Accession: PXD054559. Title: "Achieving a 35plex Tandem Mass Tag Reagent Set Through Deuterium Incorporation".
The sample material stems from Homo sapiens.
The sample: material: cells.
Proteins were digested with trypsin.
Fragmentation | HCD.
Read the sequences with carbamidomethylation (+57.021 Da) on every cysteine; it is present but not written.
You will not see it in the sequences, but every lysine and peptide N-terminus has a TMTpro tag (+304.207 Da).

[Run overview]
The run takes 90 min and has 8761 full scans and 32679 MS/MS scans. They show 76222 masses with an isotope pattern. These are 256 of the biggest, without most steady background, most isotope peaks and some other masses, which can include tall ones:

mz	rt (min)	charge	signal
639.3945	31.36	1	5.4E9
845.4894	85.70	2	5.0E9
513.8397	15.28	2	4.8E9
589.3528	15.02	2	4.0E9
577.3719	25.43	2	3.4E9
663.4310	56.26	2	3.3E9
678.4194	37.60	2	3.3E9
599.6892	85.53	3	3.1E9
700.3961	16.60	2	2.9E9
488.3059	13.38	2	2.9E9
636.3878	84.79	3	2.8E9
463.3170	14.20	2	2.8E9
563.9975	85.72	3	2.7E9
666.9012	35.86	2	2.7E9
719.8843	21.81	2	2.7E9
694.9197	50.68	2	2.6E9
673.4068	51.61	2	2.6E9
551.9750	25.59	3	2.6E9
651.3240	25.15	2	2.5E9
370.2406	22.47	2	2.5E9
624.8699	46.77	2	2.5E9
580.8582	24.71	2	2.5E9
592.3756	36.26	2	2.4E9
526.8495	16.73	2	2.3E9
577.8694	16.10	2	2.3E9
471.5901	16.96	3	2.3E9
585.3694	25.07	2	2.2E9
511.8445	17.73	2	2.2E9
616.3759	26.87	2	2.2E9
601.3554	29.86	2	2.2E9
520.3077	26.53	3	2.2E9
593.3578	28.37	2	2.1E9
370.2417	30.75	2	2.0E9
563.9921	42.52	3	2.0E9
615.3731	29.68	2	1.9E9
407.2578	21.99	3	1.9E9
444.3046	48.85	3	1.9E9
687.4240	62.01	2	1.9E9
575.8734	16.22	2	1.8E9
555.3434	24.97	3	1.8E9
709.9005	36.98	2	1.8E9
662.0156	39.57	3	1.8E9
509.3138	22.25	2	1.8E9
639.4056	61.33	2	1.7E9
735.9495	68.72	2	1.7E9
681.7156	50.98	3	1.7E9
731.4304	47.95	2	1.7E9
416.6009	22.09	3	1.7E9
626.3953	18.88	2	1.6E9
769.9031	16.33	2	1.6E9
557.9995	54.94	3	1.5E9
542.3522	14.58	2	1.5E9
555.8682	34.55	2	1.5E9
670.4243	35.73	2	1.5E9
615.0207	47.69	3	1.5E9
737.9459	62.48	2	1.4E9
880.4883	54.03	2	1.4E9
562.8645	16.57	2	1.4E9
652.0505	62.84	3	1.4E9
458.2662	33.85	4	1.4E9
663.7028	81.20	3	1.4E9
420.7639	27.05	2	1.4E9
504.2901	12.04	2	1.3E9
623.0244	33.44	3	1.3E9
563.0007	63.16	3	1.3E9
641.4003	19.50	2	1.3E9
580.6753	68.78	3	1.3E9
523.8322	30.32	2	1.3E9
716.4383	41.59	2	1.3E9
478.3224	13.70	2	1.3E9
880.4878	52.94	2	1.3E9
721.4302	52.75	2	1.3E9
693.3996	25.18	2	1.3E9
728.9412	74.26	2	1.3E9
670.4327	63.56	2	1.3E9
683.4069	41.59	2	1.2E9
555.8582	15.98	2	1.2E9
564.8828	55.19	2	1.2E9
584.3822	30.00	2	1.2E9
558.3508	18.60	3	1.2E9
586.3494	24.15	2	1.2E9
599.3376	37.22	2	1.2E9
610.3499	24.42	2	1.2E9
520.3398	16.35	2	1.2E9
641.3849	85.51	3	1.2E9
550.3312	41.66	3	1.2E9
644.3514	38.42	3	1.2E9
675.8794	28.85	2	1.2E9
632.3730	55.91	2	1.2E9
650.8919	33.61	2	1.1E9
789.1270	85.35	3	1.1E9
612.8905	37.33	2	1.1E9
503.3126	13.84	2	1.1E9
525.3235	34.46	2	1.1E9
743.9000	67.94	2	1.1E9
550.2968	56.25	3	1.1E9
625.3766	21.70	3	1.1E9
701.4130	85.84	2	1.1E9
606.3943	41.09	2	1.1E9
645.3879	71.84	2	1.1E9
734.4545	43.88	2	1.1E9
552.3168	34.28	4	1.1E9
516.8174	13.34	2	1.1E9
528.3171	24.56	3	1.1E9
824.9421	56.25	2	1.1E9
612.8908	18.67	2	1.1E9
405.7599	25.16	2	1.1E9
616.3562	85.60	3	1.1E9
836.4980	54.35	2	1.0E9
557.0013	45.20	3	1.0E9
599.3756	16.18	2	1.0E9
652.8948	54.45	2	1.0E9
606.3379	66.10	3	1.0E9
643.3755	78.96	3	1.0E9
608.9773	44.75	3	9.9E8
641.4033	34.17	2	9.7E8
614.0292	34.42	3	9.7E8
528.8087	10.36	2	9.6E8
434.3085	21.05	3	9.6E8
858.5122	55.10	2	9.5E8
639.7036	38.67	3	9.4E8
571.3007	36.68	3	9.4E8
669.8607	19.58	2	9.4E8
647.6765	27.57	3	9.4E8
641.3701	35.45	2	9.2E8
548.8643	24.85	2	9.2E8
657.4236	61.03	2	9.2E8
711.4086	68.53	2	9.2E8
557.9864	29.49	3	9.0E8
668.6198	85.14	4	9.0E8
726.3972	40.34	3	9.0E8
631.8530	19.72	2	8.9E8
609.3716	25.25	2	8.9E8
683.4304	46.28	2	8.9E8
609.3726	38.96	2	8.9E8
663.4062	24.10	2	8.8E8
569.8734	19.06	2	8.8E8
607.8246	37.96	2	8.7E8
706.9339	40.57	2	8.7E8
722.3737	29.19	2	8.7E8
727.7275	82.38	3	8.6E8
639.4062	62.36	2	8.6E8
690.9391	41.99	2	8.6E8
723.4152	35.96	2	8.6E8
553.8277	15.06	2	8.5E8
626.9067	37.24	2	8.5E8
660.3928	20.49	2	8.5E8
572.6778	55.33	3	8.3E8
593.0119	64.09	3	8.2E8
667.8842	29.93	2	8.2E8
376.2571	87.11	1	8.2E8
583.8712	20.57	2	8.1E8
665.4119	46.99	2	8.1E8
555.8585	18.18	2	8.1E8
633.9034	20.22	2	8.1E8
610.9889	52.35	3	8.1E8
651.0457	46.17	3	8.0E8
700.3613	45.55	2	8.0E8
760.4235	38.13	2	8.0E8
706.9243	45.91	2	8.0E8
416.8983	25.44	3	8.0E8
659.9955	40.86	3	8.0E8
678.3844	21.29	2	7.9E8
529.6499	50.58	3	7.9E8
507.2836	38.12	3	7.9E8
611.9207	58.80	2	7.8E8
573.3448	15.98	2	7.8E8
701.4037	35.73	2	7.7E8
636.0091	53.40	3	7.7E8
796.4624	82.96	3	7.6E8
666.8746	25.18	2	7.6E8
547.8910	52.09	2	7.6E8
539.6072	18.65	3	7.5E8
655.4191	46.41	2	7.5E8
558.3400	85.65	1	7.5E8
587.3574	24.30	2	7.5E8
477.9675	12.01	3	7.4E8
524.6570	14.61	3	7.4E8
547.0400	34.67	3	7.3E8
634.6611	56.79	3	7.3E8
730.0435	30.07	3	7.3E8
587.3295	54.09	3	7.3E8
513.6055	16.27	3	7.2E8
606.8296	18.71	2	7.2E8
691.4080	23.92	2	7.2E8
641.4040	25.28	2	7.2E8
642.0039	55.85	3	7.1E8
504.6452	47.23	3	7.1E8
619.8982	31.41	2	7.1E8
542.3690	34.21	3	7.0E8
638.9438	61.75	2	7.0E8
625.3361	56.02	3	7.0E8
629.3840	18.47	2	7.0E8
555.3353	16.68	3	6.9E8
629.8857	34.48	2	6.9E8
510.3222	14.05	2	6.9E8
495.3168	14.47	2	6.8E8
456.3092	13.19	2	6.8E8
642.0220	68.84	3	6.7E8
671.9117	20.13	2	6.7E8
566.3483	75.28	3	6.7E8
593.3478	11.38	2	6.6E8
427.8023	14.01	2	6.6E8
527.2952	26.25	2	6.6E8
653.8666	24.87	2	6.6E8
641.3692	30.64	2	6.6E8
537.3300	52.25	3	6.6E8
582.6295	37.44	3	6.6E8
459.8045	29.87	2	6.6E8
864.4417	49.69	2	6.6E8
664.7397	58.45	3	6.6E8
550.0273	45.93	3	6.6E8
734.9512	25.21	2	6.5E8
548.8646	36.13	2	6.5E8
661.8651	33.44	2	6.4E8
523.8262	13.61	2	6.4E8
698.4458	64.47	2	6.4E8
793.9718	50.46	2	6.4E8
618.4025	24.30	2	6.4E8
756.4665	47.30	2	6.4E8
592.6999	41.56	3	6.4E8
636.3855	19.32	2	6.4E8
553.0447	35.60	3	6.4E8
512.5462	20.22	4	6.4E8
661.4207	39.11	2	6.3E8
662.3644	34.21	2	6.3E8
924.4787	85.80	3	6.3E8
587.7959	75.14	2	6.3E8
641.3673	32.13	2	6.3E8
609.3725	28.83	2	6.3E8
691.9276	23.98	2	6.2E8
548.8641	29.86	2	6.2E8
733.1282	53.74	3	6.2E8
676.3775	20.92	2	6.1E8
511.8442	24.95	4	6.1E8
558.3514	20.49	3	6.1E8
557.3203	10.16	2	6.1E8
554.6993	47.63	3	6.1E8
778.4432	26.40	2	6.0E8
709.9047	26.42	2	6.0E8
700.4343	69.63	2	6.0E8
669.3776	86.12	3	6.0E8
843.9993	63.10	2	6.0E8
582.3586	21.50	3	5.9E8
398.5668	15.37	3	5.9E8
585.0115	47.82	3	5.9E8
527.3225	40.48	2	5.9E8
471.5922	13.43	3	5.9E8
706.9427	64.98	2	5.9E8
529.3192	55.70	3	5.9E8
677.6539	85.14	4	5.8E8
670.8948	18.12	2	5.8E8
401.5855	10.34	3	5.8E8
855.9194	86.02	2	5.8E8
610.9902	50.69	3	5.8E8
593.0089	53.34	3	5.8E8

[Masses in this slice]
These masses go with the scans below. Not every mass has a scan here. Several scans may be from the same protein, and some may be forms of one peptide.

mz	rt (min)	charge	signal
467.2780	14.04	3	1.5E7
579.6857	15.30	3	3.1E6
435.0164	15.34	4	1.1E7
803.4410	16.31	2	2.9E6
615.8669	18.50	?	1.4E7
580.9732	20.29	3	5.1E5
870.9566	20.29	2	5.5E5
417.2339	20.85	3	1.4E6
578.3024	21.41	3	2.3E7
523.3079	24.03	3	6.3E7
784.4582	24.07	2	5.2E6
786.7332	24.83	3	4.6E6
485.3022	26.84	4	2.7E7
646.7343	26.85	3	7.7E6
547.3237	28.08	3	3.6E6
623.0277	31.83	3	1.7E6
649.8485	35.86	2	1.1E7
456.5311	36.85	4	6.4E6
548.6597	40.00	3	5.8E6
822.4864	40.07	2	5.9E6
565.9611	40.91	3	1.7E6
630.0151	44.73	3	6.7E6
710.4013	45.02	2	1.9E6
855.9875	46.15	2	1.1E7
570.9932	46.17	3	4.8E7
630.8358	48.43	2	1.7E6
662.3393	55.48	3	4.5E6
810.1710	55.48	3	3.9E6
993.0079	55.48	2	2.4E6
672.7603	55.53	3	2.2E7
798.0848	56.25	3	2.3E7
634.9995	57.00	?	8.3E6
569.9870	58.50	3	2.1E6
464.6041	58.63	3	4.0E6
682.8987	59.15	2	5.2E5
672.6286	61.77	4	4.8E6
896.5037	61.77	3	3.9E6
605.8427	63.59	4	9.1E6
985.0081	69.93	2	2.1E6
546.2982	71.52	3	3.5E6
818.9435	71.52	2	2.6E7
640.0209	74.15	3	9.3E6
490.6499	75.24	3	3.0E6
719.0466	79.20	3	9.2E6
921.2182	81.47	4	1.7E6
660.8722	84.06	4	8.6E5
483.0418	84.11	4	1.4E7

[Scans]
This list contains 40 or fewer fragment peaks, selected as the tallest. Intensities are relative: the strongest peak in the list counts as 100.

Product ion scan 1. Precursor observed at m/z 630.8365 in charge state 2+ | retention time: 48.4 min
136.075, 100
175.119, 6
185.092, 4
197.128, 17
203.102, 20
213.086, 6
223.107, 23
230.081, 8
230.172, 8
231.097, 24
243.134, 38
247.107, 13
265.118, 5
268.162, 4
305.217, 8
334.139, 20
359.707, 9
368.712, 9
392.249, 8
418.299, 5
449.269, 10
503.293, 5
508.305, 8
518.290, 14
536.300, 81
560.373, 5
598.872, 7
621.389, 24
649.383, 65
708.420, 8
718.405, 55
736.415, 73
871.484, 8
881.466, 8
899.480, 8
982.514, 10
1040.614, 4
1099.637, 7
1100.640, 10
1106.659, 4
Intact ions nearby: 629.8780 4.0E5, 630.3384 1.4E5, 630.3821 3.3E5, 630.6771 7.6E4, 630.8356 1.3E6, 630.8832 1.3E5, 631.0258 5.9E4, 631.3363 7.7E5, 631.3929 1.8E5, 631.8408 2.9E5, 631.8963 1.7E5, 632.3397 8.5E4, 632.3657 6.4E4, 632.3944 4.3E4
Ion assignments:
136.075	Y immonium
203.102	internal TE-CO
213.086	internal TE-H2O
231.097	internal TE
243.134	y2-H2O
247.107	internal YT-H2O
265.118	internal YT
305.217	tag ion
392.249	b1
449.269	b2
508.305	a3
518.290	b3-H2O
536.300	b3
621.389	a4
649.383	b4
708.420	a5
718.405	b5-H2O
736.415	b5
871.484	a6
881.466	b6-H2O
899.480	b6
982.514	b7-H2O
Best hit: SGSISYTEL - near certain, 99%
Protein: Peflin (PEF1, Q9UBV8)

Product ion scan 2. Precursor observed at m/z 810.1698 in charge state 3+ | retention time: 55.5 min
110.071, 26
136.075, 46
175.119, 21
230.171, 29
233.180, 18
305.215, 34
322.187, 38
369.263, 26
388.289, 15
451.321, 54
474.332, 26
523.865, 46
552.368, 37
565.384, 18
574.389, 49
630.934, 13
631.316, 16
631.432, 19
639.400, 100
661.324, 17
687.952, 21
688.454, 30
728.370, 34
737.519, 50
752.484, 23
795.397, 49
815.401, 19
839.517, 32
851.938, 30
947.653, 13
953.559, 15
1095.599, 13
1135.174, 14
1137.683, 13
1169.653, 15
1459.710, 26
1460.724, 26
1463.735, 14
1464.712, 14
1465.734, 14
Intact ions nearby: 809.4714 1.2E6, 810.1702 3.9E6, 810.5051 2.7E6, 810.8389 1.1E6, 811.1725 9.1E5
Ion assignments:
305.215	tag ion
369.263	b1++
451.321	y1
474.332	b3++
523.865	b4++
552.368	y2
565.384	b5-H2O++
574.389	b5++
630.934	b6++
631.432	b6++ isotope
639.400	y3
687.952	b7++
688.454	b7++ isotope
737.519	b1
752.484	y4
839.517	y5
947.653	b3
953.559	y6
Best hit: KPIVTINTNSISTK - near certain, 99%
Protein: Zinc finger MYM-type protein 4 (ZMYM4, Q5VZL5)

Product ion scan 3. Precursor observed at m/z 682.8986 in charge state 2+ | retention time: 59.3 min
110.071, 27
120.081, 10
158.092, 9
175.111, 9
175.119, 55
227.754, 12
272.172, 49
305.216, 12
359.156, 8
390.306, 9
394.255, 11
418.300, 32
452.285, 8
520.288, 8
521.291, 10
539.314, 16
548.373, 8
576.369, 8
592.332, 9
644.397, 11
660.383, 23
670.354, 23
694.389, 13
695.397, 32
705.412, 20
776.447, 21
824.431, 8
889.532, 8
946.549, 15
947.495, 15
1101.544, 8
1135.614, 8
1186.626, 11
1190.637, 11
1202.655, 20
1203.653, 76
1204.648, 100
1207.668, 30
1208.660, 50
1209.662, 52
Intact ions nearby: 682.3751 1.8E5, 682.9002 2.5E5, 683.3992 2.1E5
Ion assignments:
158.092	y1-NH3
175.119	y1
305.216	tag ion
359.156	internal SAEA
390.306	a1
418.300	b1
548.373	a3
576.369	b3
660.383	y6
705.412	b4
776.447	b5
889.532	b6
946.549	b7
947.495	y9
Best hit: LSAEAIGIMR - near certain, 99%
Protein: Serine/threonine-protein kinase N1 (PKN1, Q16512)

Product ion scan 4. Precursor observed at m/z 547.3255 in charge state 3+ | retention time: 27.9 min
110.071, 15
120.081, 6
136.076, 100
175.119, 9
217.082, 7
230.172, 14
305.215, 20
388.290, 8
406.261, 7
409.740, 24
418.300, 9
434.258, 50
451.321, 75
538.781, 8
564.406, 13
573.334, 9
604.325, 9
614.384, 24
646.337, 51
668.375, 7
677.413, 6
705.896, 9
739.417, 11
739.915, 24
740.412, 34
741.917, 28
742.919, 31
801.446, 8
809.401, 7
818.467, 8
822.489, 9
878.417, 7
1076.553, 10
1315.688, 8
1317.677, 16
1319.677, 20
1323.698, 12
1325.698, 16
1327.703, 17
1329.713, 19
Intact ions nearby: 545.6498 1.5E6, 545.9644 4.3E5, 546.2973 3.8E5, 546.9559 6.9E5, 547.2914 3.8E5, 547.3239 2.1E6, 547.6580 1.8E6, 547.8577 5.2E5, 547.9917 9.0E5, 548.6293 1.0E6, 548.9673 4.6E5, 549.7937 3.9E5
Ion assignments:
305.215	tag ion
406.261	a1
409.740	b4++
434.258	b1
451.321	y1
538.781	b6++
564.406	y2
573.334	b2-NH3
801.446	b4-NH3
818.467	b4
822.489	y4
1076.553	b6
Best hit: ERLDEELK - very likely, 90%
Protein: Isoform 3 of Coronin-7 (CORO7, P57737-3) (or a close relative)

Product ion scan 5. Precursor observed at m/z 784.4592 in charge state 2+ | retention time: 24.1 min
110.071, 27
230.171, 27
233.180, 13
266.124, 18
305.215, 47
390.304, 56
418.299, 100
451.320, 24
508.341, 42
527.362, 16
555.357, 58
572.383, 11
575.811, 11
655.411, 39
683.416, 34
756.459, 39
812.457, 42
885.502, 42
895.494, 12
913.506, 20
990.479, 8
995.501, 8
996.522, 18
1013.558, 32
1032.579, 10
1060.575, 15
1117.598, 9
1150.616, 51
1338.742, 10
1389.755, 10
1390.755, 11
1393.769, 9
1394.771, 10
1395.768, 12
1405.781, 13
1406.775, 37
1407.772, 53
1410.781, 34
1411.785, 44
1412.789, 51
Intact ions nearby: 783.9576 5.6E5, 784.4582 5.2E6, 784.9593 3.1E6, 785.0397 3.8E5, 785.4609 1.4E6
Ion assignments:
110.071	H immonium
266.124	internal HQ
305.215	tag ion
390.304	a1
418.299	b1
451.320	y1
508.341	y2
527.362	a2
555.357	b2
575.811	y7++
655.411	y3
683.416	b3
756.459	y4
812.457	b4
885.502	y5
895.494	b5-H2O
913.506	b5
1013.558	y6
1032.579	a6
1060.575	b6
1117.598	b7
1150.616	y7
Best hit: IHQETFGK - near certain, 99%
Protein: Splicing factor 3B subunit 3 (SF3B3, Q15393)

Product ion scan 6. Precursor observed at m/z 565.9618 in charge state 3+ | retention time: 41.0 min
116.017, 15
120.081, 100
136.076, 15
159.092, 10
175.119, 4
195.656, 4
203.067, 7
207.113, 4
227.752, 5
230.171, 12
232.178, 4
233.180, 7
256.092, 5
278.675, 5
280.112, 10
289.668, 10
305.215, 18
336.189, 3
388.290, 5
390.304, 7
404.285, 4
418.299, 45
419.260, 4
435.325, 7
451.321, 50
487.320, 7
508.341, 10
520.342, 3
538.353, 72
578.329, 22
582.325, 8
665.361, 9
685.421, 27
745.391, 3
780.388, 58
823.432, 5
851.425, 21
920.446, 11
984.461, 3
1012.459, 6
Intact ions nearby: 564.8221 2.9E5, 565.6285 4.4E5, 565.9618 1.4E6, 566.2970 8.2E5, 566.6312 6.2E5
Ion assignments:
120.081	F immonium
203.067	internal SD
305.215	tag ion
390.304	a1
418.299	b1
451.321	y1
520.342	y2-H2O
538.353	y2
578.329	b2
665.361	b3
685.421	y3
780.388	b4
823.432	a5
851.425	b5
Best hit: LCSDACFSK - near certain, 99%
Protein: Zinc finger MYM-type protein 4 (ZMYM4, Q5VZL5) (or a close relative)

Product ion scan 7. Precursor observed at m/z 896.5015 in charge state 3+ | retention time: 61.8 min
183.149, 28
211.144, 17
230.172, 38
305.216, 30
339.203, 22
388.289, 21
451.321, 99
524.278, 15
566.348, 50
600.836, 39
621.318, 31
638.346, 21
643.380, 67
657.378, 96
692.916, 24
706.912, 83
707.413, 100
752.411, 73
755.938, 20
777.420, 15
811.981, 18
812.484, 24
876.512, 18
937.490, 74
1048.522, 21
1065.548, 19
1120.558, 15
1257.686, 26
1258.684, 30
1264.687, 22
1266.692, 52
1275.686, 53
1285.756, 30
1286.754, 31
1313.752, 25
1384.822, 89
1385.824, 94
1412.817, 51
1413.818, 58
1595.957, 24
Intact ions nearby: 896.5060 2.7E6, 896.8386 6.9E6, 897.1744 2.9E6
Ion assignments:
183.149	internal PL-CO
211.144	internal PL
305.216	tag ion
339.203	internal PLQ
451.321	y1
524.278	y7-H2O++
566.348	y2
600.836	b9++
621.318	b3
638.346	y9++
657.378	b10++
706.912	b11++
707.413	b11++ isotope
752.411	y4
777.420	b4
811.981	b13++
812.484	b13++ isotope
937.490	y6
1048.522	y7-NH3
1065.548	y7
1257.686	y9-H2O
1258.684	y9-H2O isotope
1275.686	y9
1285.756	a10
1286.754	a10 isotope
1313.752	b10
1384.822	a11
1385.824	a11 isotope
1412.817	b11
1413.818	b11 isotope
Best hit: NSDRPGVLGIVPLQGQGEDK - near certain, 99%
Protein: Isoform 3 of Coronin-7 (CORO7, P57737-3) (or a close relative)

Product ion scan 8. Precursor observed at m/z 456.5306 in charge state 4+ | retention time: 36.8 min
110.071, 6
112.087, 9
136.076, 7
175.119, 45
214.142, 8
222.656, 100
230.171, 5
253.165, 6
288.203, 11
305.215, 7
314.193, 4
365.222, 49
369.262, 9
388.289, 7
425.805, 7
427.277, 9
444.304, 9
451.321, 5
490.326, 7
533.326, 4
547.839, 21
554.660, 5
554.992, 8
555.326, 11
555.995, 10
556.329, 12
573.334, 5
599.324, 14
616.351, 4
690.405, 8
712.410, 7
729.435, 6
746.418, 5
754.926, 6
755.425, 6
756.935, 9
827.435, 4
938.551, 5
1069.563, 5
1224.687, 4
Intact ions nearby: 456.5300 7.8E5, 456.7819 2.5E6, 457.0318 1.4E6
Ion assignments:
112.087	R-NH3 immonium
175.119	y1
214.142	y3-NH3++
222.656	y3++
305.215	tag ion
314.193	y2-NH3
365.222	y6++
369.262	b1++
425.805	b2++
427.277	y3-NH3
444.304	y3
490.326	b3++
547.839	b4++
599.324	y5-NH3
616.351	y5
690.405	b7++
712.410	y6-NH3
729.435	y6
827.435	y7-NH3
1069.563	y9-NH3
Best hit: KLEDLGDLRR - near certain, 99%
Protein: Protein Hook homolog 3 (HOOK3, Q86VS8)

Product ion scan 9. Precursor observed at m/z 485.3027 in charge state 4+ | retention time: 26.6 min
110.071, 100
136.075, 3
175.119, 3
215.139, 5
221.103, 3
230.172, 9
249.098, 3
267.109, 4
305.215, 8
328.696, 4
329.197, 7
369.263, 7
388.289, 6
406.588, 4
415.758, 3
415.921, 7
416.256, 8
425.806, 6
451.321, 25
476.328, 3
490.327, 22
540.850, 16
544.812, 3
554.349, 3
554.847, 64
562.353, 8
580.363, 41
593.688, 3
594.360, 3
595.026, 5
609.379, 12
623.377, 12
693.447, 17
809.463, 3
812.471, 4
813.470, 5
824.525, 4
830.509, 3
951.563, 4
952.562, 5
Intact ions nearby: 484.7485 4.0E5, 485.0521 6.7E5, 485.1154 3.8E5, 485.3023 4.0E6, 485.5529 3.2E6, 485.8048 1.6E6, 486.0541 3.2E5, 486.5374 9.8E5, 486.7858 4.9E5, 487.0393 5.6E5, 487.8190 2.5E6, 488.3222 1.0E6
Ion assignments:
110.071	H immonium
249.098	internal EH-H2O
267.109	internal EH
305.215	tag ion
369.263	b1++
415.758	y4++
415.921	b5+++
416.256	b5+++ isotope
425.806	b2++
451.321	y1
490.327	b3++
554.847	b4++
562.353	y2-H2O
580.363	y2
623.377	b5++
693.447	y3
830.509	y4
Best hit: KLEEHLEK - near certain, 99%
Protein: Protein Hook homolog 3 (HOOK3, Q86VS8)

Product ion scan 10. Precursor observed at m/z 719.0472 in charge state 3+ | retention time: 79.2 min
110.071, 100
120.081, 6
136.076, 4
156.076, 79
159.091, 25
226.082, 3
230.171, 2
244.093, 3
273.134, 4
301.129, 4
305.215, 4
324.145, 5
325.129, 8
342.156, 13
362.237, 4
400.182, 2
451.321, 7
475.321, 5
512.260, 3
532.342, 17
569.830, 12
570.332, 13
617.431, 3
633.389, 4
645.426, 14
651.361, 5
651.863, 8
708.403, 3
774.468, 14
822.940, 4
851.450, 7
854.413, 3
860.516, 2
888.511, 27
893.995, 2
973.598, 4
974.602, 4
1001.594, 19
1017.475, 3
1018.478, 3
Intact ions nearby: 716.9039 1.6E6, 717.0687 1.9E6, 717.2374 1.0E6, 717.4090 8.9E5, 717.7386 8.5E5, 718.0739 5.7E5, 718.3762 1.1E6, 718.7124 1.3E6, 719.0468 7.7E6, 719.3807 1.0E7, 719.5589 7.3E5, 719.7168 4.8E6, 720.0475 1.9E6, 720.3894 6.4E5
Ion assignments:
110.071	H immonium
136.076	Y immonium
156.076	y1
159.091	W immonium
226.082	internal EN-H2O
244.093	internal EN
273.134	internal HY-CO
301.129	internal HY
305.215	tag ion
324.145	y2-H2O
342.156	y2
362.237	b1
400.182	internal LNDG
475.321	b2
512.260	y4
532.342	b3
569.830	b8++
570.332	b8++ isotope
617.431	a4
645.426	b4
651.361	b9++
774.468	b5
854.413	y7
860.516	a6
888.511	b6
973.598	a7
974.602	a7 isotope
1001.594	b7
1017.475	y8
1018.478	y8 isotope
Best hit: GIGIENIHYLNDGLWH - near certain, 99%
Protein: Malignant T-cell-amplified sequence 1 (MCTS1, Q9ULC4) (or a close relative)

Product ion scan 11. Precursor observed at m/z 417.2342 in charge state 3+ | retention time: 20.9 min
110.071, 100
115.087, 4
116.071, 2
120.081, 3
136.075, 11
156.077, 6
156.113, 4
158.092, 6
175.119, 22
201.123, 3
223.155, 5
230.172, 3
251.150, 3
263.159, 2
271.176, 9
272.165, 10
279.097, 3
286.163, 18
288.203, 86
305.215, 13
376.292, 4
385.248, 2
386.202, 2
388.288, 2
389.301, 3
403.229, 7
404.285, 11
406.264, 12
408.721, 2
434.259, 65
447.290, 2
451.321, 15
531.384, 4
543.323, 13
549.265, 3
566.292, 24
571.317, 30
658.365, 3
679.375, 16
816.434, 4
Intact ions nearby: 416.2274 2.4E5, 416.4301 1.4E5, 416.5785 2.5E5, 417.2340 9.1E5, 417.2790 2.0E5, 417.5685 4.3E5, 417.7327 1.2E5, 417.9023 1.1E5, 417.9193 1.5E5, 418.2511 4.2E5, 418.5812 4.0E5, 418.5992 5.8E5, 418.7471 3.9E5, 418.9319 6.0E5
Ion assignments:
110.071	H immonium
136.075	Y immonium
158.092	y1-NH3
175.119	y1
223.155	internal HI-CO
251.150	internal HI
271.176	y2-NH3
279.097	internal YD
286.163	b2++
288.203	y2
305.215	tag ion
386.202	y3-NH3
403.229	y3
406.264	a1
408.721	y6++
434.259	b1
543.323	a2
549.265	y4-NH3
566.292	y4
571.317	b2
679.375	y5
816.434	y6
Best hit: EHIYDLR - near certain, 99%
Protein: Clathrin interactor 1 (CLINT1, Q14677)

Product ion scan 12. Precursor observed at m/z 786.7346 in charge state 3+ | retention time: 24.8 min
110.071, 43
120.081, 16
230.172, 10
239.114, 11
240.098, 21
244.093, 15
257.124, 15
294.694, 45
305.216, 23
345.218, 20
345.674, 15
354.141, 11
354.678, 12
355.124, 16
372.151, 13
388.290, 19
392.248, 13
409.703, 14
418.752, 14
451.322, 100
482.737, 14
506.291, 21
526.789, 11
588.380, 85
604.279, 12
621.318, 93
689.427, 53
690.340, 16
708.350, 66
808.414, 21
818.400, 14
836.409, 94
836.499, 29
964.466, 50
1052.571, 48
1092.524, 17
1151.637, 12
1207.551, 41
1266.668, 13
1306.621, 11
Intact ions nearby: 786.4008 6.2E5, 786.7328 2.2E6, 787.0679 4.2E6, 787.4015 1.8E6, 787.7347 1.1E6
Ion assignments:
110.071	H immonium
120.081	F immonium
239.114	internal TH
244.093	internal QD
257.124	internal QQ
294.694	y2++
305.216	tag ion
345.218	y3++
372.151	internal QQD
392.248	b1
418.752	y4++
451.322	y1
506.291	b2
526.789	y6++
588.380	y2
621.318	b3
689.427	y3
690.340	b4-H2O
708.350	b4
808.414	a5
818.400	b5-H2O
836.409	b5
836.499	y4
964.466	b6
1052.571	y6
1092.524	b7
1151.637	y7
1207.551	b8
1266.668	y8
1306.621	b9
Best hit: SNDSQQQDVSEFTHK - near certain, 99%
Protein: Ubiquitin carboxyl-terminal hydrolase 25 (USP25, Q9UHP3)

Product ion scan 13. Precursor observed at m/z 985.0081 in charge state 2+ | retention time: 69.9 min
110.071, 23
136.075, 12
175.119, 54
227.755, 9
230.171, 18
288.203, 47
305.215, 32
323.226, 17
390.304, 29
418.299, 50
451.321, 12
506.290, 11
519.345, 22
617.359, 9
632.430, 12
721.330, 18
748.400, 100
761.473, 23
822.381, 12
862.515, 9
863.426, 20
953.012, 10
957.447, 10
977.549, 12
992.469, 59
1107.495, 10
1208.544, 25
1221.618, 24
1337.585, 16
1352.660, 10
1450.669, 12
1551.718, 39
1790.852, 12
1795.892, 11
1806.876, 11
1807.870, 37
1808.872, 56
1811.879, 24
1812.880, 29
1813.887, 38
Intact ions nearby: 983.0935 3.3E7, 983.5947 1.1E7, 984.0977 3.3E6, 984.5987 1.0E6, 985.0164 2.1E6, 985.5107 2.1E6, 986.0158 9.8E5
Ion assignments:
175.119	y1
288.203	y2
305.215	tag ion
390.304	a1
418.299	b1
519.345	b2
617.359	y5
632.430	b3
748.400	y6
761.473	b4
862.515	b5
863.426	y7
977.549	b6
992.469	y8
1107.495	y9
1208.544	y10
1221.618	b8
1337.585	y11
1352.660	b9
1450.669	y12
1551.718	y13
Best hit: ITLETDEDMVTEIR - near certain, 99%
Protein: Splicing factor 3B subunit 3 (SF3B3, Q15393)

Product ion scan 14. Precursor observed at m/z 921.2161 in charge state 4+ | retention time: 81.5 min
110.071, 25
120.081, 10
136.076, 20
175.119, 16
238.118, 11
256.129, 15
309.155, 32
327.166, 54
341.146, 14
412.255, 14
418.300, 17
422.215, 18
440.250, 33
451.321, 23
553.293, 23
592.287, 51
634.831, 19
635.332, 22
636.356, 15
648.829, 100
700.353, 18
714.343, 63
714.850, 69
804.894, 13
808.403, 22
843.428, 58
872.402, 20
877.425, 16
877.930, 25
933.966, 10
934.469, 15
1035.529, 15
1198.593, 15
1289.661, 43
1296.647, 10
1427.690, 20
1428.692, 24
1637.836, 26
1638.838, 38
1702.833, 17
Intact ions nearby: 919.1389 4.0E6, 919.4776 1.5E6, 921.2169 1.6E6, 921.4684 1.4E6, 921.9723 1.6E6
Ion assignments:
110.071	H immonium
136.076	Y immonium
175.119	y1
238.118	internal PGT-H2O
256.129	internal PGT
309.155	internal PTQ-H2O
327.166	internal PTQ
341.146	internal PEN
422.215	b5++
440.250	internal PTQI
592.287	b8++
636.356	y6-CH4SO
648.829	b9++
700.353	y6
714.343	b10++
714.850	b10++ isotope
804.894	b12-NH3++
808.403	y8-CH4SO
843.428	b5
872.402	y8
877.425	b13++
877.930	b13++ isotope
933.966	b14++
934.469	b14++ isotope
1296.647	b9
1427.690	b10
1428.692	b10 isotope
1702.833	y16
Best hit: GQSHEPENLMPTQIIPGTALYN[Deamidated]IGDM[Oxidation]VHAAR - toss-up, 60% or GQSHEPENLMPTQIIPGTALYNIGDM[Oxidation]VHAAR via the M+1 peak - long shot, 25%
The 1 Da shift has two readings: isotope or deamidation.
Protein: Lysine-specific demethylase 3B (KDM3B, Q7LBC6)

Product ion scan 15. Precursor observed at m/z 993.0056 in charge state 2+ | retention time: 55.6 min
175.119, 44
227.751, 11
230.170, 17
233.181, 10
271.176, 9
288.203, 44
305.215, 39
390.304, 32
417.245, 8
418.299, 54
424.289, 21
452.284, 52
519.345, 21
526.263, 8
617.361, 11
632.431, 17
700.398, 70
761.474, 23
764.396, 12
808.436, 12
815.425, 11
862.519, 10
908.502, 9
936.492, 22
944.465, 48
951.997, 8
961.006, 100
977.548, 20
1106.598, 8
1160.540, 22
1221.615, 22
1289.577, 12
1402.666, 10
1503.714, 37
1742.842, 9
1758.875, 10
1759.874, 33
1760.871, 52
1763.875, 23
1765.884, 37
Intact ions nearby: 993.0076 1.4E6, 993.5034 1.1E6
Compared with scan 13, this peptide measures about 15.99 Da heavier. Recurring here: that scan's b3, b4, b5, b6, b8, y1, y2 and y5. Shifted by that mass: scan 13's y6 to 764.396.
Ion assignments:
175.119	y1
271.176	y2-NH3
288.203	y2
305.215	tag ion
390.304	a1
417.245	y3
418.299	b1
519.345	b2
617.361	y5
632.431	b3
700.398	y6-CH4SO
761.474	b4
764.396	y6
815.425	y7-CH4SO
862.519	b5
944.465	y8-CH4SO
961.006	p-CH4SO++
977.548	b6
1106.598	b7
1160.540	y10-CH4SO
1221.615	b8
1289.577	y11-CH4SO
1402.666	y12-CH4SO
1503.714	y13-CH4SO
Best hit: ITLETDEDM[Oxidation]VTEIR - near certain, 99%
Protein: Splicing factor 3B subunit 3 (SF3B3, Q15393)

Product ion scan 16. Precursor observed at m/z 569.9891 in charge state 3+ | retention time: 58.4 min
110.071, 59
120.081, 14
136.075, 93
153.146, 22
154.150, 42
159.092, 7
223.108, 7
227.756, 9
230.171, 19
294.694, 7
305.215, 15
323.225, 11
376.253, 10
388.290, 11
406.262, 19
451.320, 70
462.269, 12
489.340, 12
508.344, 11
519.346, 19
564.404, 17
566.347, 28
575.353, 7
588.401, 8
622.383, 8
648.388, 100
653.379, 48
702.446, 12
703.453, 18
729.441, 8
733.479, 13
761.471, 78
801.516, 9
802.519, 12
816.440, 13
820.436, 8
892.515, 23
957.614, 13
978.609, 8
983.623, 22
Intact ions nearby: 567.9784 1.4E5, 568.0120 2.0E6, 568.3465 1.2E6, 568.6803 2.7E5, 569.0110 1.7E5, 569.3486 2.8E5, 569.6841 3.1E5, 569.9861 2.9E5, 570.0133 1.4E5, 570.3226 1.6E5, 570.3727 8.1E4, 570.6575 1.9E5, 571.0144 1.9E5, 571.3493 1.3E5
Ion assignments:
136.075	Y immonium
305.215	tag ion
406.262	b1
451.320	y1
519.346	b2
566.347	y2
648.388	b3
653.379	y3
733.479	a4
761.471	b4
816.440	y4
892.515	b5
Best hit: TIELMYSDK - near certain, 99%
Protein: Ubiquitin carboxyl-terminal hydrolase 25 (USP25, Q9UHP3)

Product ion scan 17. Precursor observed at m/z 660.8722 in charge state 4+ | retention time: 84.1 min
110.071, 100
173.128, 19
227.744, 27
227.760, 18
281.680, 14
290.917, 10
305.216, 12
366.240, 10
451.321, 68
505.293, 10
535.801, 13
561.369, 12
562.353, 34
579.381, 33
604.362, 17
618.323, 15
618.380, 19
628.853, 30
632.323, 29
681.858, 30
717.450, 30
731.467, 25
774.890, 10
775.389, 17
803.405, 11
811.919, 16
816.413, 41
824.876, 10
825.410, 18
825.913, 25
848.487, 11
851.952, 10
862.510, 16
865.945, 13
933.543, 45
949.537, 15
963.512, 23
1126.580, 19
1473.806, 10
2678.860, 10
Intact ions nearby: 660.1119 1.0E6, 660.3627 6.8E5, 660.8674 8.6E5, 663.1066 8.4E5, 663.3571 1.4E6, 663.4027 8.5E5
Ion assignments:
110.071	H immonium
281.680	y2-NH3++
305.216	tag ion
451.321	y1
505.293	b2
561.369	y2-H2O
562.353	y2-NH3
579.381	y2
604.362	b3
632.323	b8++
681.858	b9++
717.450	b4
774.890	b11++
775.389	b11++ isotope
816.413	b12-H2O++
825.410	b12++
825.913	b12++ isotope
848.487	b5
865.945	b13-H2O++
963.512	b6
1126.580	b7
Best hit: AEVIMN[Deamidated]YHVGETVLSLQK - near certain, 99%
Protein: Splicing factor 3B subunit 3 (SF3B3, Q15393)

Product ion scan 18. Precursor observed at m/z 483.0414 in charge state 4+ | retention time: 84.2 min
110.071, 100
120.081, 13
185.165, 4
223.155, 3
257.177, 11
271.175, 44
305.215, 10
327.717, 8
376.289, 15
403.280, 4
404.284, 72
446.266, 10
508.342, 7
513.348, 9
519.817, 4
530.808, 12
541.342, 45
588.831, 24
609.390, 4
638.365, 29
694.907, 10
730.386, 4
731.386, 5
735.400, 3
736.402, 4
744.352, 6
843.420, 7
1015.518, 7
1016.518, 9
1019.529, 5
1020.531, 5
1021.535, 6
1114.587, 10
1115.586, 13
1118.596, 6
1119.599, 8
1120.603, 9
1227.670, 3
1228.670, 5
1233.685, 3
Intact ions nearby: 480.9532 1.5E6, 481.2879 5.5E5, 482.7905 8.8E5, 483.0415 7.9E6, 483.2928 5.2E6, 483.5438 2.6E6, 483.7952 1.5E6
Ion assignments:
110.071	H immonium
120.081	F immonium
271.175	b2++
305.215	tag ion
327.717	b3++
376.289	a1
404.284	b1
508.342	y2
513.348	a2
530.808	b7++
541.342	b2
588.831	y8++
609.390	y3
638.365	y9++
694.907	y10++
Best hit: VHLVGIDIFTGK plus a sodium ion in place of a proton (+21.982 Da), site not determined - very likely, 90%
Protein: Eukaryotic translation initiation factor 5A-1 (EIF5A, P63241) (or a close relative)

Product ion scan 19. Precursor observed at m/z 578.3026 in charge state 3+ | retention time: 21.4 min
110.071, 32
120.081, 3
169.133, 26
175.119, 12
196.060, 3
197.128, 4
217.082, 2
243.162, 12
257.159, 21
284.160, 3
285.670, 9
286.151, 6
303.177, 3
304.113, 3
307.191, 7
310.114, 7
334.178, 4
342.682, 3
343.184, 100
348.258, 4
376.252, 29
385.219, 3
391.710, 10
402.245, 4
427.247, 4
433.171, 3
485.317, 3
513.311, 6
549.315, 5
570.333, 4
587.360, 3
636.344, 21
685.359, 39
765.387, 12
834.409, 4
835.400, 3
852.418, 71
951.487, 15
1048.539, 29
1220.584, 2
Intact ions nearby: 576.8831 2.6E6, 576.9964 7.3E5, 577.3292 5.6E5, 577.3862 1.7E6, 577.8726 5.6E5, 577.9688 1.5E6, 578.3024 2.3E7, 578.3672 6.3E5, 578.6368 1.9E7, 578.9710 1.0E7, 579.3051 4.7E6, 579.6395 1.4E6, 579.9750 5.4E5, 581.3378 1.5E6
Ion assignments:
110.071	H immonium
120.081	F immonium
169.133	internal PV-CO
175.119	y1
197.128	internal PV
217.082	internal SE
257.159	b2++
284.160	internal PVS
285.670	b3++
286.151	y2-NH3
303.177	y2
304.113	internal SES
310.114	internal HGD
334.178	b4-H2O++
343.184	b4++
348.258	a1
376.252	b1
385.219	y3-NH3
391.710	b5++
402.245	y3
485.317	a2
513.311	b2
549.315	y4
570.333	b3
636.344	y5
685.359	b4
765.387	y6
834.409	y7-H2O
835.400	y7-NH3
852.418	y7
951.487	y8
1048.539	y9
1220.584	y11
Best hit: AHGDPVSESFVQR - near certain, 99%
Protein: Epidermal growth factor-like protein 7 (EGFL7, Q9UHF1)

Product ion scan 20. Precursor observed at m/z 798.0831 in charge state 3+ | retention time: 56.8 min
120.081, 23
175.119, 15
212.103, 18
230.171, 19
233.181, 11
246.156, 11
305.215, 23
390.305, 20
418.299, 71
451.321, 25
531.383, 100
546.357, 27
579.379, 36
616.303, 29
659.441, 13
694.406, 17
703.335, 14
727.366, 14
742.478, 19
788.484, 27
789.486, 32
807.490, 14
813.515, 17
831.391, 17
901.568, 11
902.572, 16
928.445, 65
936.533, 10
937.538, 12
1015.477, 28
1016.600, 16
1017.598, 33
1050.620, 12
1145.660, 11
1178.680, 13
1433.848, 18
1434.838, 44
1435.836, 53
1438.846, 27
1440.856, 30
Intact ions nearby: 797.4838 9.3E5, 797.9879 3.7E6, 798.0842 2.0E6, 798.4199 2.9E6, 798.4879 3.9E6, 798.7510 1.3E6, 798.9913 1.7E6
Ion assignments:
120.081	F immonium
175.119	y1
212.103	internal PN
246.156	y2
305.215	tag ion
390.305	a1
418.299	b1
531.383	b2
616.303	y6
703.335	y7
742.478	b4
813.515	b5
831.391	y9
928.445	y10
1015.477	y11
Best hit: LIPNATGTGTFSPGASPGSEAR - near certain, 99%
Protein: Serine/threonine-protein kinase N1 (PKN1, Q16512)
Likely co-fragmented peptide: LQLEIDQK, 2+, precursor 797.99. Ions: y1 451.321, b2 546.357, y2 579.379, b3 659.441, y3 694.406, b4 788.484, y4 807.490, b5 901.568, y5 936.533, b6 1016.600

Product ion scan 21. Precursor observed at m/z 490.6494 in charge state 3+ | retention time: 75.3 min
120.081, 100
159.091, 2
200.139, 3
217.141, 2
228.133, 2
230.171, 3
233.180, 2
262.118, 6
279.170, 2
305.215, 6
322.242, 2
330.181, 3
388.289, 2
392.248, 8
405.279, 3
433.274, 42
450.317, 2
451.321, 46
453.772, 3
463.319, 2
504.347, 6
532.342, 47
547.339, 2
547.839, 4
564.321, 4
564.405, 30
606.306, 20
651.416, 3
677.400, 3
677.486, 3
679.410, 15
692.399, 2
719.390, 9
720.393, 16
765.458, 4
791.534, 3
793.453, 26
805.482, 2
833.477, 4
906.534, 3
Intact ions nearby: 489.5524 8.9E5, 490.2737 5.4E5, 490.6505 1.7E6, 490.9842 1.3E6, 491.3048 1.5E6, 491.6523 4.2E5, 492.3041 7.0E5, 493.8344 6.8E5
Ion assignments:
120.081	F immonium
200.139	internal NL-CO
228.133	internal NL
262.118	internal FN
305.215	tag ion
405.279	a1
433.274	b1
451.321	y1
504.347	a2
532.342	b2
564.405	y2
651.416	a3
677.486	y3
679.410	b3
765.458	a4
791.534	y4
793.453	b4
906.534	b5
Best hit: QVFNLLK - near certain, 99%
Protein: Diacylglycerol kinase alpha (DGKA, P23743)

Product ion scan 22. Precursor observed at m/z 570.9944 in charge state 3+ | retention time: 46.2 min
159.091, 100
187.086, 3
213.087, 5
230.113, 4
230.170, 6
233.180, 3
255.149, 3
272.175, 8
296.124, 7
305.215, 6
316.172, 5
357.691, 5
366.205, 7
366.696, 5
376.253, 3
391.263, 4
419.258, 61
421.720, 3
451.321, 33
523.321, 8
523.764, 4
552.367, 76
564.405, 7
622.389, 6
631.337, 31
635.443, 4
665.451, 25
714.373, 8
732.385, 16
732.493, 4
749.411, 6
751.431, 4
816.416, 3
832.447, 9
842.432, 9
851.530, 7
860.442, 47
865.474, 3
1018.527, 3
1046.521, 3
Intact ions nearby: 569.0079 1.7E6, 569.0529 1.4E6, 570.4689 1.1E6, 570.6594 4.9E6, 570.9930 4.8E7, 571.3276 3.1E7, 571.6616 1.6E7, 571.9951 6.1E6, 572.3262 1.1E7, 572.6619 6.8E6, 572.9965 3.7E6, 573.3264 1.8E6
Ion assignments:
159.091	W immonium
213.087	internal PD
230.113	internal TQ
305.215	tag ion
391.263	a1
419.258	b1
451.321	y1
552.367	y2
631.337	b3
665.451	y3
714.373	b4-H2O
732.385	b4
832.447	a5
842.432	b5-H2O
851.530	y4
860.442	b5
1018.527	a6
1046.521	b6
Best hit: NPDTQWITK - near certain, 99%
Protein: Large ribosomal subunit protein eL15 (RPL15, P61313)

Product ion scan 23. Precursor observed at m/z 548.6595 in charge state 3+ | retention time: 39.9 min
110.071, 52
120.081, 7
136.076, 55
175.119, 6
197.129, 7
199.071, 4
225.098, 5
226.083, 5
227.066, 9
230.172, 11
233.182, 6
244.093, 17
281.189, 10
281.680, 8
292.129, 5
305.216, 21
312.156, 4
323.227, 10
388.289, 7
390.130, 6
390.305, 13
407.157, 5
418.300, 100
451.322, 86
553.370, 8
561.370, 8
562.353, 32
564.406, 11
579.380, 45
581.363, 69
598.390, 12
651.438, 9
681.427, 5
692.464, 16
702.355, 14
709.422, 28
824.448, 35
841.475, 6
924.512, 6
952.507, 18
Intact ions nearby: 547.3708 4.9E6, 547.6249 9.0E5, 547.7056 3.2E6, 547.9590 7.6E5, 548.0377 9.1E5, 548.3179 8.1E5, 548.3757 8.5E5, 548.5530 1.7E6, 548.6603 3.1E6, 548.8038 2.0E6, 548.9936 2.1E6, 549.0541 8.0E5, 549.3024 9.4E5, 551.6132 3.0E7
Ion assignments:
136.076	Y immonium
244.093	internal QD
281.680	y2-NH3++
292.129	internal YQ
305.216	tag ion
390.305	a1
407.157	internal YQD
418.300	b1
451.322	y1
553.370	a2
561.370	y2-H2O
562.353	y2-NH3
579.380	y2
581.363	b2
681.427	a3
692.464	y3
709.422	b3
824.448	b4
924.512	a5
952.507	b5
Best hit: LYQDQLQK - near certain, 99%
Protein: Torsin-1B (TOR1B, O14657)

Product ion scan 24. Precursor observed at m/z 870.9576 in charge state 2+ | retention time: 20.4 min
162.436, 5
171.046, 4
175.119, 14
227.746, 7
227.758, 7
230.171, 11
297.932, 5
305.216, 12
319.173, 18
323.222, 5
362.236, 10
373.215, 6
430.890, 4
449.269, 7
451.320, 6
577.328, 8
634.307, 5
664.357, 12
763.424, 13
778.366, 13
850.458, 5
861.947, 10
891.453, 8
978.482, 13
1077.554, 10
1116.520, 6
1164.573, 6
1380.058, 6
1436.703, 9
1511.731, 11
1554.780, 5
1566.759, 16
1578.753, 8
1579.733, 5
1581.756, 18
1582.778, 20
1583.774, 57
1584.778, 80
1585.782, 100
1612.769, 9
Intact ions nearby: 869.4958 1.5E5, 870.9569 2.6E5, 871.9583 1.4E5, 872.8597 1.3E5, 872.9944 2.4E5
Ion assignments:
175.119	y1
305.216	tag ion
319.173	y3
362.236	b1
449.269	b2
577.328	b3
634.307	y6
664.357	b4
763.424	b5
778.366	y8
850.458	b6
861.947	p-H2O++
891.453	y9
978.482	y10
1077.554	y11
1164.573	y12
Best hit: GSQSVSLGSSVESGR - near certain, 99%
Protein: Centrosomal protein of 164 kDa (CEP164, Q9UPV0)

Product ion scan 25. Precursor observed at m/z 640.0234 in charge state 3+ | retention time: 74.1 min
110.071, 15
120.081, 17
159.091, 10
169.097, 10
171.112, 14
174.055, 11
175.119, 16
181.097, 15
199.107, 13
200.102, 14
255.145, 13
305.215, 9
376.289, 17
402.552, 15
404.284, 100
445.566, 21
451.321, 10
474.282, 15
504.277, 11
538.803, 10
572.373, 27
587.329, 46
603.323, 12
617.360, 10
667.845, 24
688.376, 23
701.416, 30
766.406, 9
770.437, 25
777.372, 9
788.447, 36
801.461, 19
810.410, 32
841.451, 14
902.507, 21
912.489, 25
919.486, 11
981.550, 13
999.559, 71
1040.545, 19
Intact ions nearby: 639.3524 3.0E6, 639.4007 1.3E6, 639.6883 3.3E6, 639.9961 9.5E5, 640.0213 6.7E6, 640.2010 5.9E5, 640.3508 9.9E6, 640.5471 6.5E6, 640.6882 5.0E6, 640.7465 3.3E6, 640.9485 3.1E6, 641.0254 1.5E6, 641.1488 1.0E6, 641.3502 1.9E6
Ion assignments:
120.081	F immonium
169.097	internal PA
171.112	internal PT-CO
175.119	y1
181.097	internal PT-H2O
199.107	internal PT
255.145	y2-NH3
305.215	tag ion
376.289	a1
404.284	b1
572.373	b3
587.329	y5
688.376	y6
701.416	b4
770.437	b5-H2O
788.447	b5
801.461	y7
902.507	y8
919.486	b6
981.550	y9-H2O
999.559	y9
Best hit: VPAESMPTLTPAFPR - very likely, 90%
Protein: Lysine-specific demethylase 3B (KDM3B, Q7LBC6)

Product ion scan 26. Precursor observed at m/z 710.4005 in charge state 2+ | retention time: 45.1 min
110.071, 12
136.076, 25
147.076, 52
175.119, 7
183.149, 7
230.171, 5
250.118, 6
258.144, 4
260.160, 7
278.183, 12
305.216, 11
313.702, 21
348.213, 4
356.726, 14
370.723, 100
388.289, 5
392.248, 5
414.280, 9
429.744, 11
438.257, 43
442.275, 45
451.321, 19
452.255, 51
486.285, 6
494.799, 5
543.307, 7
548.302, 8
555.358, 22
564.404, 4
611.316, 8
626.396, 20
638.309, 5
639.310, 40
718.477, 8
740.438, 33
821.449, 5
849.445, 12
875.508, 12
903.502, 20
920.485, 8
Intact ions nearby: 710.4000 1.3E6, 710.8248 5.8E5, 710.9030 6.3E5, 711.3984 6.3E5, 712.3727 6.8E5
Ion assignments:
110.071	H immonium
136.076	Y immonium
147.076	y1
258.144	internal ISG
260.160	y2
305.216	tag ion
414.280	a1
442.275	b1
452.255	b5++
543.307	b7-H2O++
555.358	b2
626.396	b3
740.438	b4
875.508	a5
903.502	b5
Best hit: HIANYISGIQ - near certain, 99%
Protein: Splicing factor 3B subunit 3 (SF3B3, Q15393)

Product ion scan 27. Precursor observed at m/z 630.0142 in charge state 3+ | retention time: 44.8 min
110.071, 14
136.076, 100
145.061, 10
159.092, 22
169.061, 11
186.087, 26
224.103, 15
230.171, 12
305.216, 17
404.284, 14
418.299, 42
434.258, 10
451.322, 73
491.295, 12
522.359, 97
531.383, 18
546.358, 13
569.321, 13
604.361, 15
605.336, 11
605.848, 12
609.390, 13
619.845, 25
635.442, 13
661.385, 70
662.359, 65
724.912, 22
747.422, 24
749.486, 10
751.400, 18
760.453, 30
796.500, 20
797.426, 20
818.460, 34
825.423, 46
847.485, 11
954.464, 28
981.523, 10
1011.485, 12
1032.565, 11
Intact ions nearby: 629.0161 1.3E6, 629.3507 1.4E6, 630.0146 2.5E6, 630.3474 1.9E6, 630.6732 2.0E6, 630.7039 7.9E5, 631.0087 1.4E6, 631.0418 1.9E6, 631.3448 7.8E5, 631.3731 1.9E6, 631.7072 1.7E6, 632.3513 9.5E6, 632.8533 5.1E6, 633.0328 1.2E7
Ion assignments:
136.076	Y immonium
159.092	W immonium
186.087	internal GQ
305.216	tag ion
451.322	y1
491.295	b1
522.359	y2
605.336	b3
635.442	y3
662.359	b4
749.486	y4
797.426	a5
825.423	b5
954.464	b6
1011.485	b7
Best hit: WGGGYEGQNLAK - near certain, 99%
Protein: Diacylglycerol kinase alpha (DGKA, P23743)

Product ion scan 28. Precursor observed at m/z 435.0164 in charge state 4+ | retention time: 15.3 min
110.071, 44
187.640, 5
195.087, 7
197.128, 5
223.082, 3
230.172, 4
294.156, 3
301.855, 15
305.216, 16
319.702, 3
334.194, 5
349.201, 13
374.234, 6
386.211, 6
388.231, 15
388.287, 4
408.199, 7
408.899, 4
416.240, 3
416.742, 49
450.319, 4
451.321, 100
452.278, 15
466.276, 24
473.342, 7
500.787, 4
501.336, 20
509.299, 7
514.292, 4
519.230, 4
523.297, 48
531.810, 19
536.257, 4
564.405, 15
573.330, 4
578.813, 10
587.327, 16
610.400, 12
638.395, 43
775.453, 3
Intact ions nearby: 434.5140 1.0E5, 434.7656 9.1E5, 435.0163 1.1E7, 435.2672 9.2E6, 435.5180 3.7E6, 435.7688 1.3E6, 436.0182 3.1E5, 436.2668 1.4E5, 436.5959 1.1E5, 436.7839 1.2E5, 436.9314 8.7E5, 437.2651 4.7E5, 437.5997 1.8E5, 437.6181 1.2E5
Ion assignments:
110.071	H immonium
195.087	internal HG
294.156	internal HGV
305.216	tag ion
319.702	b3++
349.201	b7+++
388.231	b4++
408.199	internal HGVN
416.742	b5++
451.321	y1
466.276	b6++
473.342	a2
501.336	b2
514.292	b7-H2O++
523.297	b7++
564.405	y2
578.813	b8-NH3++
587.327	b8++
610.400	a3
638.395	b3
775.453	b4
Best hit: PVHHGVNQLK - near certain, 99%
Protein: Large ribosomal subunit protein eL15 (RPL15, P61313)

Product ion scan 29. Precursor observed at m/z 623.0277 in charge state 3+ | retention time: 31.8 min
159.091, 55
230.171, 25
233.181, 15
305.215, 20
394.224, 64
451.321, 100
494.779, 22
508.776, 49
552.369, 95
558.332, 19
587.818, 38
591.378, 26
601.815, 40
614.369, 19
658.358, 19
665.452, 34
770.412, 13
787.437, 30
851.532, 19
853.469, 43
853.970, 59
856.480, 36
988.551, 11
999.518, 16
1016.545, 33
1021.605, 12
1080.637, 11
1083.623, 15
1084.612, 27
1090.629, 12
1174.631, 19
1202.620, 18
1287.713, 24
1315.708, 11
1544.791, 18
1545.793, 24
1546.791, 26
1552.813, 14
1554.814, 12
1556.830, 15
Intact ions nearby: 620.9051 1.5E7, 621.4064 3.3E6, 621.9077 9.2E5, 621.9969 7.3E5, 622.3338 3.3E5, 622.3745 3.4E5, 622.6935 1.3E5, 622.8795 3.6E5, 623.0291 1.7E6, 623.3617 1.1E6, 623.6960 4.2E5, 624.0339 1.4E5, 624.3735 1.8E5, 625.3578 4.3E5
Relative to scan 22, this peptide measures about 156.10 Da heavier. The peaks in common include scan 22's y1, y2, y3 and y4. Shifted by that mass: scan 22's b3 to 787.437 (b4 here), b5 to 1016.545 (b6 here), b6 to 1202.620 (b7 here).
Ion assignments:
159.091	W immonium
305.215	tag ion
394.224	b4++
451.321	y1
508.776	b6++
552.369	y2
558.332	b2-NH3
601.815	b7++
658.358	b8++
665.452	y3
770.412	b4-NH3
787.437	b4
851.532	y4
988.551	a6
999.518	b6-NH3
1016.545	b6
1080.637	y6
1174.631	a7
1202.620	b7
1287.713	a8
1315.708	b8
Best hit: RNPDTQWITK - near certain, 99%
Protein: Large ribosomal subunit protein eL15 (RPL15, P61313)

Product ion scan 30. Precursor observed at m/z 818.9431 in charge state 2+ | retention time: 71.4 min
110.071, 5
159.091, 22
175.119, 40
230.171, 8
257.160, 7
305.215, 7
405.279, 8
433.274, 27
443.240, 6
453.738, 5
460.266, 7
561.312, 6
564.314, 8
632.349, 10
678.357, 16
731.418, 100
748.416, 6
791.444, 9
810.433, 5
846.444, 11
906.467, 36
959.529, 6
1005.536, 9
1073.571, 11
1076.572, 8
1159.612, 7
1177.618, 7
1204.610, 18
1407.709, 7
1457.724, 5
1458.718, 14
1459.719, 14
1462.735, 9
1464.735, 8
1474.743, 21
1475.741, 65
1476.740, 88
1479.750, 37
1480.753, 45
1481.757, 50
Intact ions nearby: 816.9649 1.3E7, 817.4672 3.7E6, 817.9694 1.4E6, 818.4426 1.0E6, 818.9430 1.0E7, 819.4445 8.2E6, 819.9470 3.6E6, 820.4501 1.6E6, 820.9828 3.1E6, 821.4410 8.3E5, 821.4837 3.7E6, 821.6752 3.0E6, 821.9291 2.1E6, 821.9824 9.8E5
Ion assignments:
159.091	W immonium
175.119	y1
257.160	y2-NH3
305.215	tag ion
405.279	a1
433.274	b1
443.240	y3-NH3
460.266	y3
561.312	y4
564.314	b2
632.349	y5
678.357	b3
731.418	y6
791.444	b4
810.433	p-NH3++
846.444	y7
906.467	b5
959.529	y8
1005.536	b6
1073.571	y9
1076.572	b7
1159.612	b8-H2O
1177.618	b8
1204.610	y10
Best hit: QMNIDVATWVR - near certain, 99%
Protein: Serine/threonine-protein kinase N1 (PKN1, Q16512)

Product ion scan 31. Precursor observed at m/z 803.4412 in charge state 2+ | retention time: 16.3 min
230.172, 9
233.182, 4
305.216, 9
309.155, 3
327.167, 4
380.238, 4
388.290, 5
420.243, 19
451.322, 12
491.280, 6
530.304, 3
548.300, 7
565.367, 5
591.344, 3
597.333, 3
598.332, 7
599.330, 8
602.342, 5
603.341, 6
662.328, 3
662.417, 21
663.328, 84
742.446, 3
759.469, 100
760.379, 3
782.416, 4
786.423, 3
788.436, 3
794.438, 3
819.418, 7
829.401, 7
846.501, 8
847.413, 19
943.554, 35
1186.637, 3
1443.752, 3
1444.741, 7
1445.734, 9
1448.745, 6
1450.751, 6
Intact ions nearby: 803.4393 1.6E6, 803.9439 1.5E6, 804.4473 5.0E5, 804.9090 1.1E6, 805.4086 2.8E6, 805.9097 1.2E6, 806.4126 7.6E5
Ion assignments:
305.216	tag ion
309.155	internal PPN
420.243	b1
451.322	y1
491.280	b2
548.300	b3
565.367	y2
662.417	y3
663.328	b4
742.446	y4-NH3
759.469	y4
760.379	b5
794.438	p-H2O++
819.418	a6
829.401	b6-H2O
846.501	y5
847.413	b6
943.554	y6
1186.637	y9
Best hit: DAGDPSPPNK - near certain, 99%
Protein: WW domain-containing adapter protein with coiled-coil (WAC, Q9BTA9)

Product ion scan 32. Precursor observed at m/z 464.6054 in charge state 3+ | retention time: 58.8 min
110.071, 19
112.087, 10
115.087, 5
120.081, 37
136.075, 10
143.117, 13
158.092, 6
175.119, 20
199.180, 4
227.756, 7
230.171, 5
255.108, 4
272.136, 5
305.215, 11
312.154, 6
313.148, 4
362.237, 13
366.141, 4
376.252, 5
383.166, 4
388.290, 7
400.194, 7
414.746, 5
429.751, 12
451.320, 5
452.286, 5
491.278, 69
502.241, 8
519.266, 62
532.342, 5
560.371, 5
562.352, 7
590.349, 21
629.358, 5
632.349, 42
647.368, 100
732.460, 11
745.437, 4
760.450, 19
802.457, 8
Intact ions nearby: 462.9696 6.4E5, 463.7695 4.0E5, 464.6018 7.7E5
Ion assignments:
112.087	R-NH3 immonium
120.081	F immonium
158.092	y1-NH3
175.119	y1
272.136	y2-NH3
305.215	tag ion
362.237	b1
491.278	b2
502.241	y4-NH3
519.266	y4
562.352	a3
590.349	b3
629.358	b4-H2O
632.349	y5
647.368	b4
732.460	a5
745.437	y6
760.450	b5
802.457	y7
Best hit: GEVGLLFT[Dehydrated]NR - very likely, 90%
Protein: mRNA turnover protein 4 homolog (MRTO4, Q9UKD2)

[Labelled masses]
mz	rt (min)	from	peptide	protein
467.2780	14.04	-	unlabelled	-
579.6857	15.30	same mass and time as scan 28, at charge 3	PVHHGVNQLK	RPL15
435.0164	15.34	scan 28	PVHHGVNQLK	RPL15
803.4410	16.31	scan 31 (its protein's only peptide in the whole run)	DAGDPSPPNK	WAC (rests on one peptide)
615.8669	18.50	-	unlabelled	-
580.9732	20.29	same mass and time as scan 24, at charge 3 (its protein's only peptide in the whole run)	GSQSVSLGSSVESGR	CEP164 (rests on one peptide)
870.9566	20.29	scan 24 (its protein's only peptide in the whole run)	GSQSVSLGSSVESGR	CEP164 (rests on one peptide)
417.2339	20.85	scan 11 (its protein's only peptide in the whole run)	EHIYDLR	CLINT1 (rests on one peptide)
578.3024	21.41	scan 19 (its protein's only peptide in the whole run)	AHGDPVSESFVQR	EGFL7 (rests on one peptide)
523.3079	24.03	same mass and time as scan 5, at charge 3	IHQETFGK	SF3B3
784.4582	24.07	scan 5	IHQETFGK	SF3B3
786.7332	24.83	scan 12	SNDSQQQDVSEFTHK	USP25
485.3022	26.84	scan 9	KLEEHLEK	HOOK3
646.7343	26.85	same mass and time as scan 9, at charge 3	KLEEHLEK	HOOK3
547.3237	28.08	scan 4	ERLDEELK	CORO7 (or a close relative)
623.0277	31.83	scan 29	RNPDTQWITK	RPL15
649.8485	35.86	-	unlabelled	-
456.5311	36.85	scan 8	KLEDLGDLRR	HOOK3
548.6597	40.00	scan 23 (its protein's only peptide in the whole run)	LYQDQLQK	TOR1B (rests on one peptide)
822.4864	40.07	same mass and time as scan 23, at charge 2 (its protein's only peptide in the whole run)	LYQDQLQK	TOR1B (rests on one peptide)
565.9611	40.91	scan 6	LCSDACFSK	ZMYM4 (or a close relative)
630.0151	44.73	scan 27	WGGGYEGQNLAK	DGKA
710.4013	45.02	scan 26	HIANYISGIQ	SF3B3
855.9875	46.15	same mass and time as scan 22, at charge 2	NPDTQWITK	RPL15
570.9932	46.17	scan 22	NPDTQWITK	RPL15
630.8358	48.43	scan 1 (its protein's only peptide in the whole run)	SGSISYTEL	PEF1 (rests on one peptide)
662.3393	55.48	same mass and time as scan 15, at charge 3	ITLETDEDM[Oxidation]VTEIR	SF3B3
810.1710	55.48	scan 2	KPIVTINTNSISTK	ZMYM4
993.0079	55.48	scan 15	ITLETDEDM[Oxidation]VTEIR	SF3B3
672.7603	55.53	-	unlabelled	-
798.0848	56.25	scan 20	LIPNATGTGTFSPGASPGSEAR	PKN1
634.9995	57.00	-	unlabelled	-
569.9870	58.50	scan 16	TIELMYSDK	USP25
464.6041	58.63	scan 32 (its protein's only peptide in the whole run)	GEVGLLFT[Dehydrated]NR	MRTO4 (rests on one peptide)
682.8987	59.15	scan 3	LSAEAIGIMR	PKN1
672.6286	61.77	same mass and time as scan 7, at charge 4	NSDRPGVLGIVPLQGQGEDK	CORO7 (or a close relative)
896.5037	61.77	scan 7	NSDRPGVLGIVPLQGQGEDK	CORO7 (or a close relative)
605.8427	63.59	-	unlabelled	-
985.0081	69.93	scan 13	ITLETDEDMVTEIR	SF3B3
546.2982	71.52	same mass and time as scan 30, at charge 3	QMNIDVATWVR	PKN1
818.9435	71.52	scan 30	QMNIDVATWVR	PKN1
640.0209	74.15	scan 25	VPAESMPTLTPAFPR	KDM3B
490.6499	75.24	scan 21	QVFNLLK	DGKA
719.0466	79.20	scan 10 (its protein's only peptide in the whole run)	GIGIENIHYLNDGLWH	MCTS1 (or a close relative) (rests on one peptide)
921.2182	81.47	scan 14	GQSHEPENLMPTQIIPGTALYN[Deamidated]IGDM[Oxidation]VHAAR (uncertain)	KDM3B
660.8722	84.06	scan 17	AEVIMN[Deamidated]YHVGETVLSLQK	SF3B3
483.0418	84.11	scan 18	VHLVGIDIFTGK + a sodium ion in place of a proton (+21.982 Da) (site open)	EIF5A (or a close relative)

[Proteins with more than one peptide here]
- Scans 2 and 6: 2 peptides of Zinc finger MYM-type protein 4 (ZMYM4, Q5VZL5). These scans cover residues 430-443 and 466-474 of its 1548 residues. 1 of the peptides could also come from a close relative.
- Scans 3, 20 and 30: 3 peptides of Serine/threonine-protein kinase N1 (PKN1, Q16512). These scans cover residues 507-517, 522-543 and 838-847 of its 942 residues.
- Scans 4 and 7: 2 peptides of Isoform 3 of Coronin-7 (CORO7, P57737-3). These scans cover residues 48-67 and 1026-1033 of its 1048 residues. Each could also come from a close relative.
- Scans 5, 13, 15, 17 and 26: 4 peptides of Splicing factor 3B subunit 3 (SF3B3, Q15393). These scans cover residues 102-109, 313-326, 985-994 and 1089-1106 of its 1217 residues.
- Scans 8 and 9: 2 peptides of Protein Hook homolog 3 (HOOK3, Q86VS8). These scans cover residues 326-335 and 547-554 of its 718 residues.
- Scans 12 and 16: 2 peptides of Ubiquitin carboxyl-terminal hydrolase 25 (USP25, Q9UHP3). These scans cover residues 255-269 and 576-584 of its 1055 residues.
- Scans 14 and 25: 2 peptides of Lysine-specific demethylase 3B (KDM3B, Q7LBC6). These scans cover residues 593-607 and 1085-1115 of its 1761 residues.
- Scans 21 and 27: 2 peptides of Diacylglycerol kinase alpha (DGKA, P23743). These scans cover residues 405-411 and 473-484 of its 735 residues.
- Scans 22, 28 and 29: 3 peptides of Large ribosomal subunit protein eL15 (RPL15, P61313). These scans cover residues 84-93 and 144-153 of its 204 residues.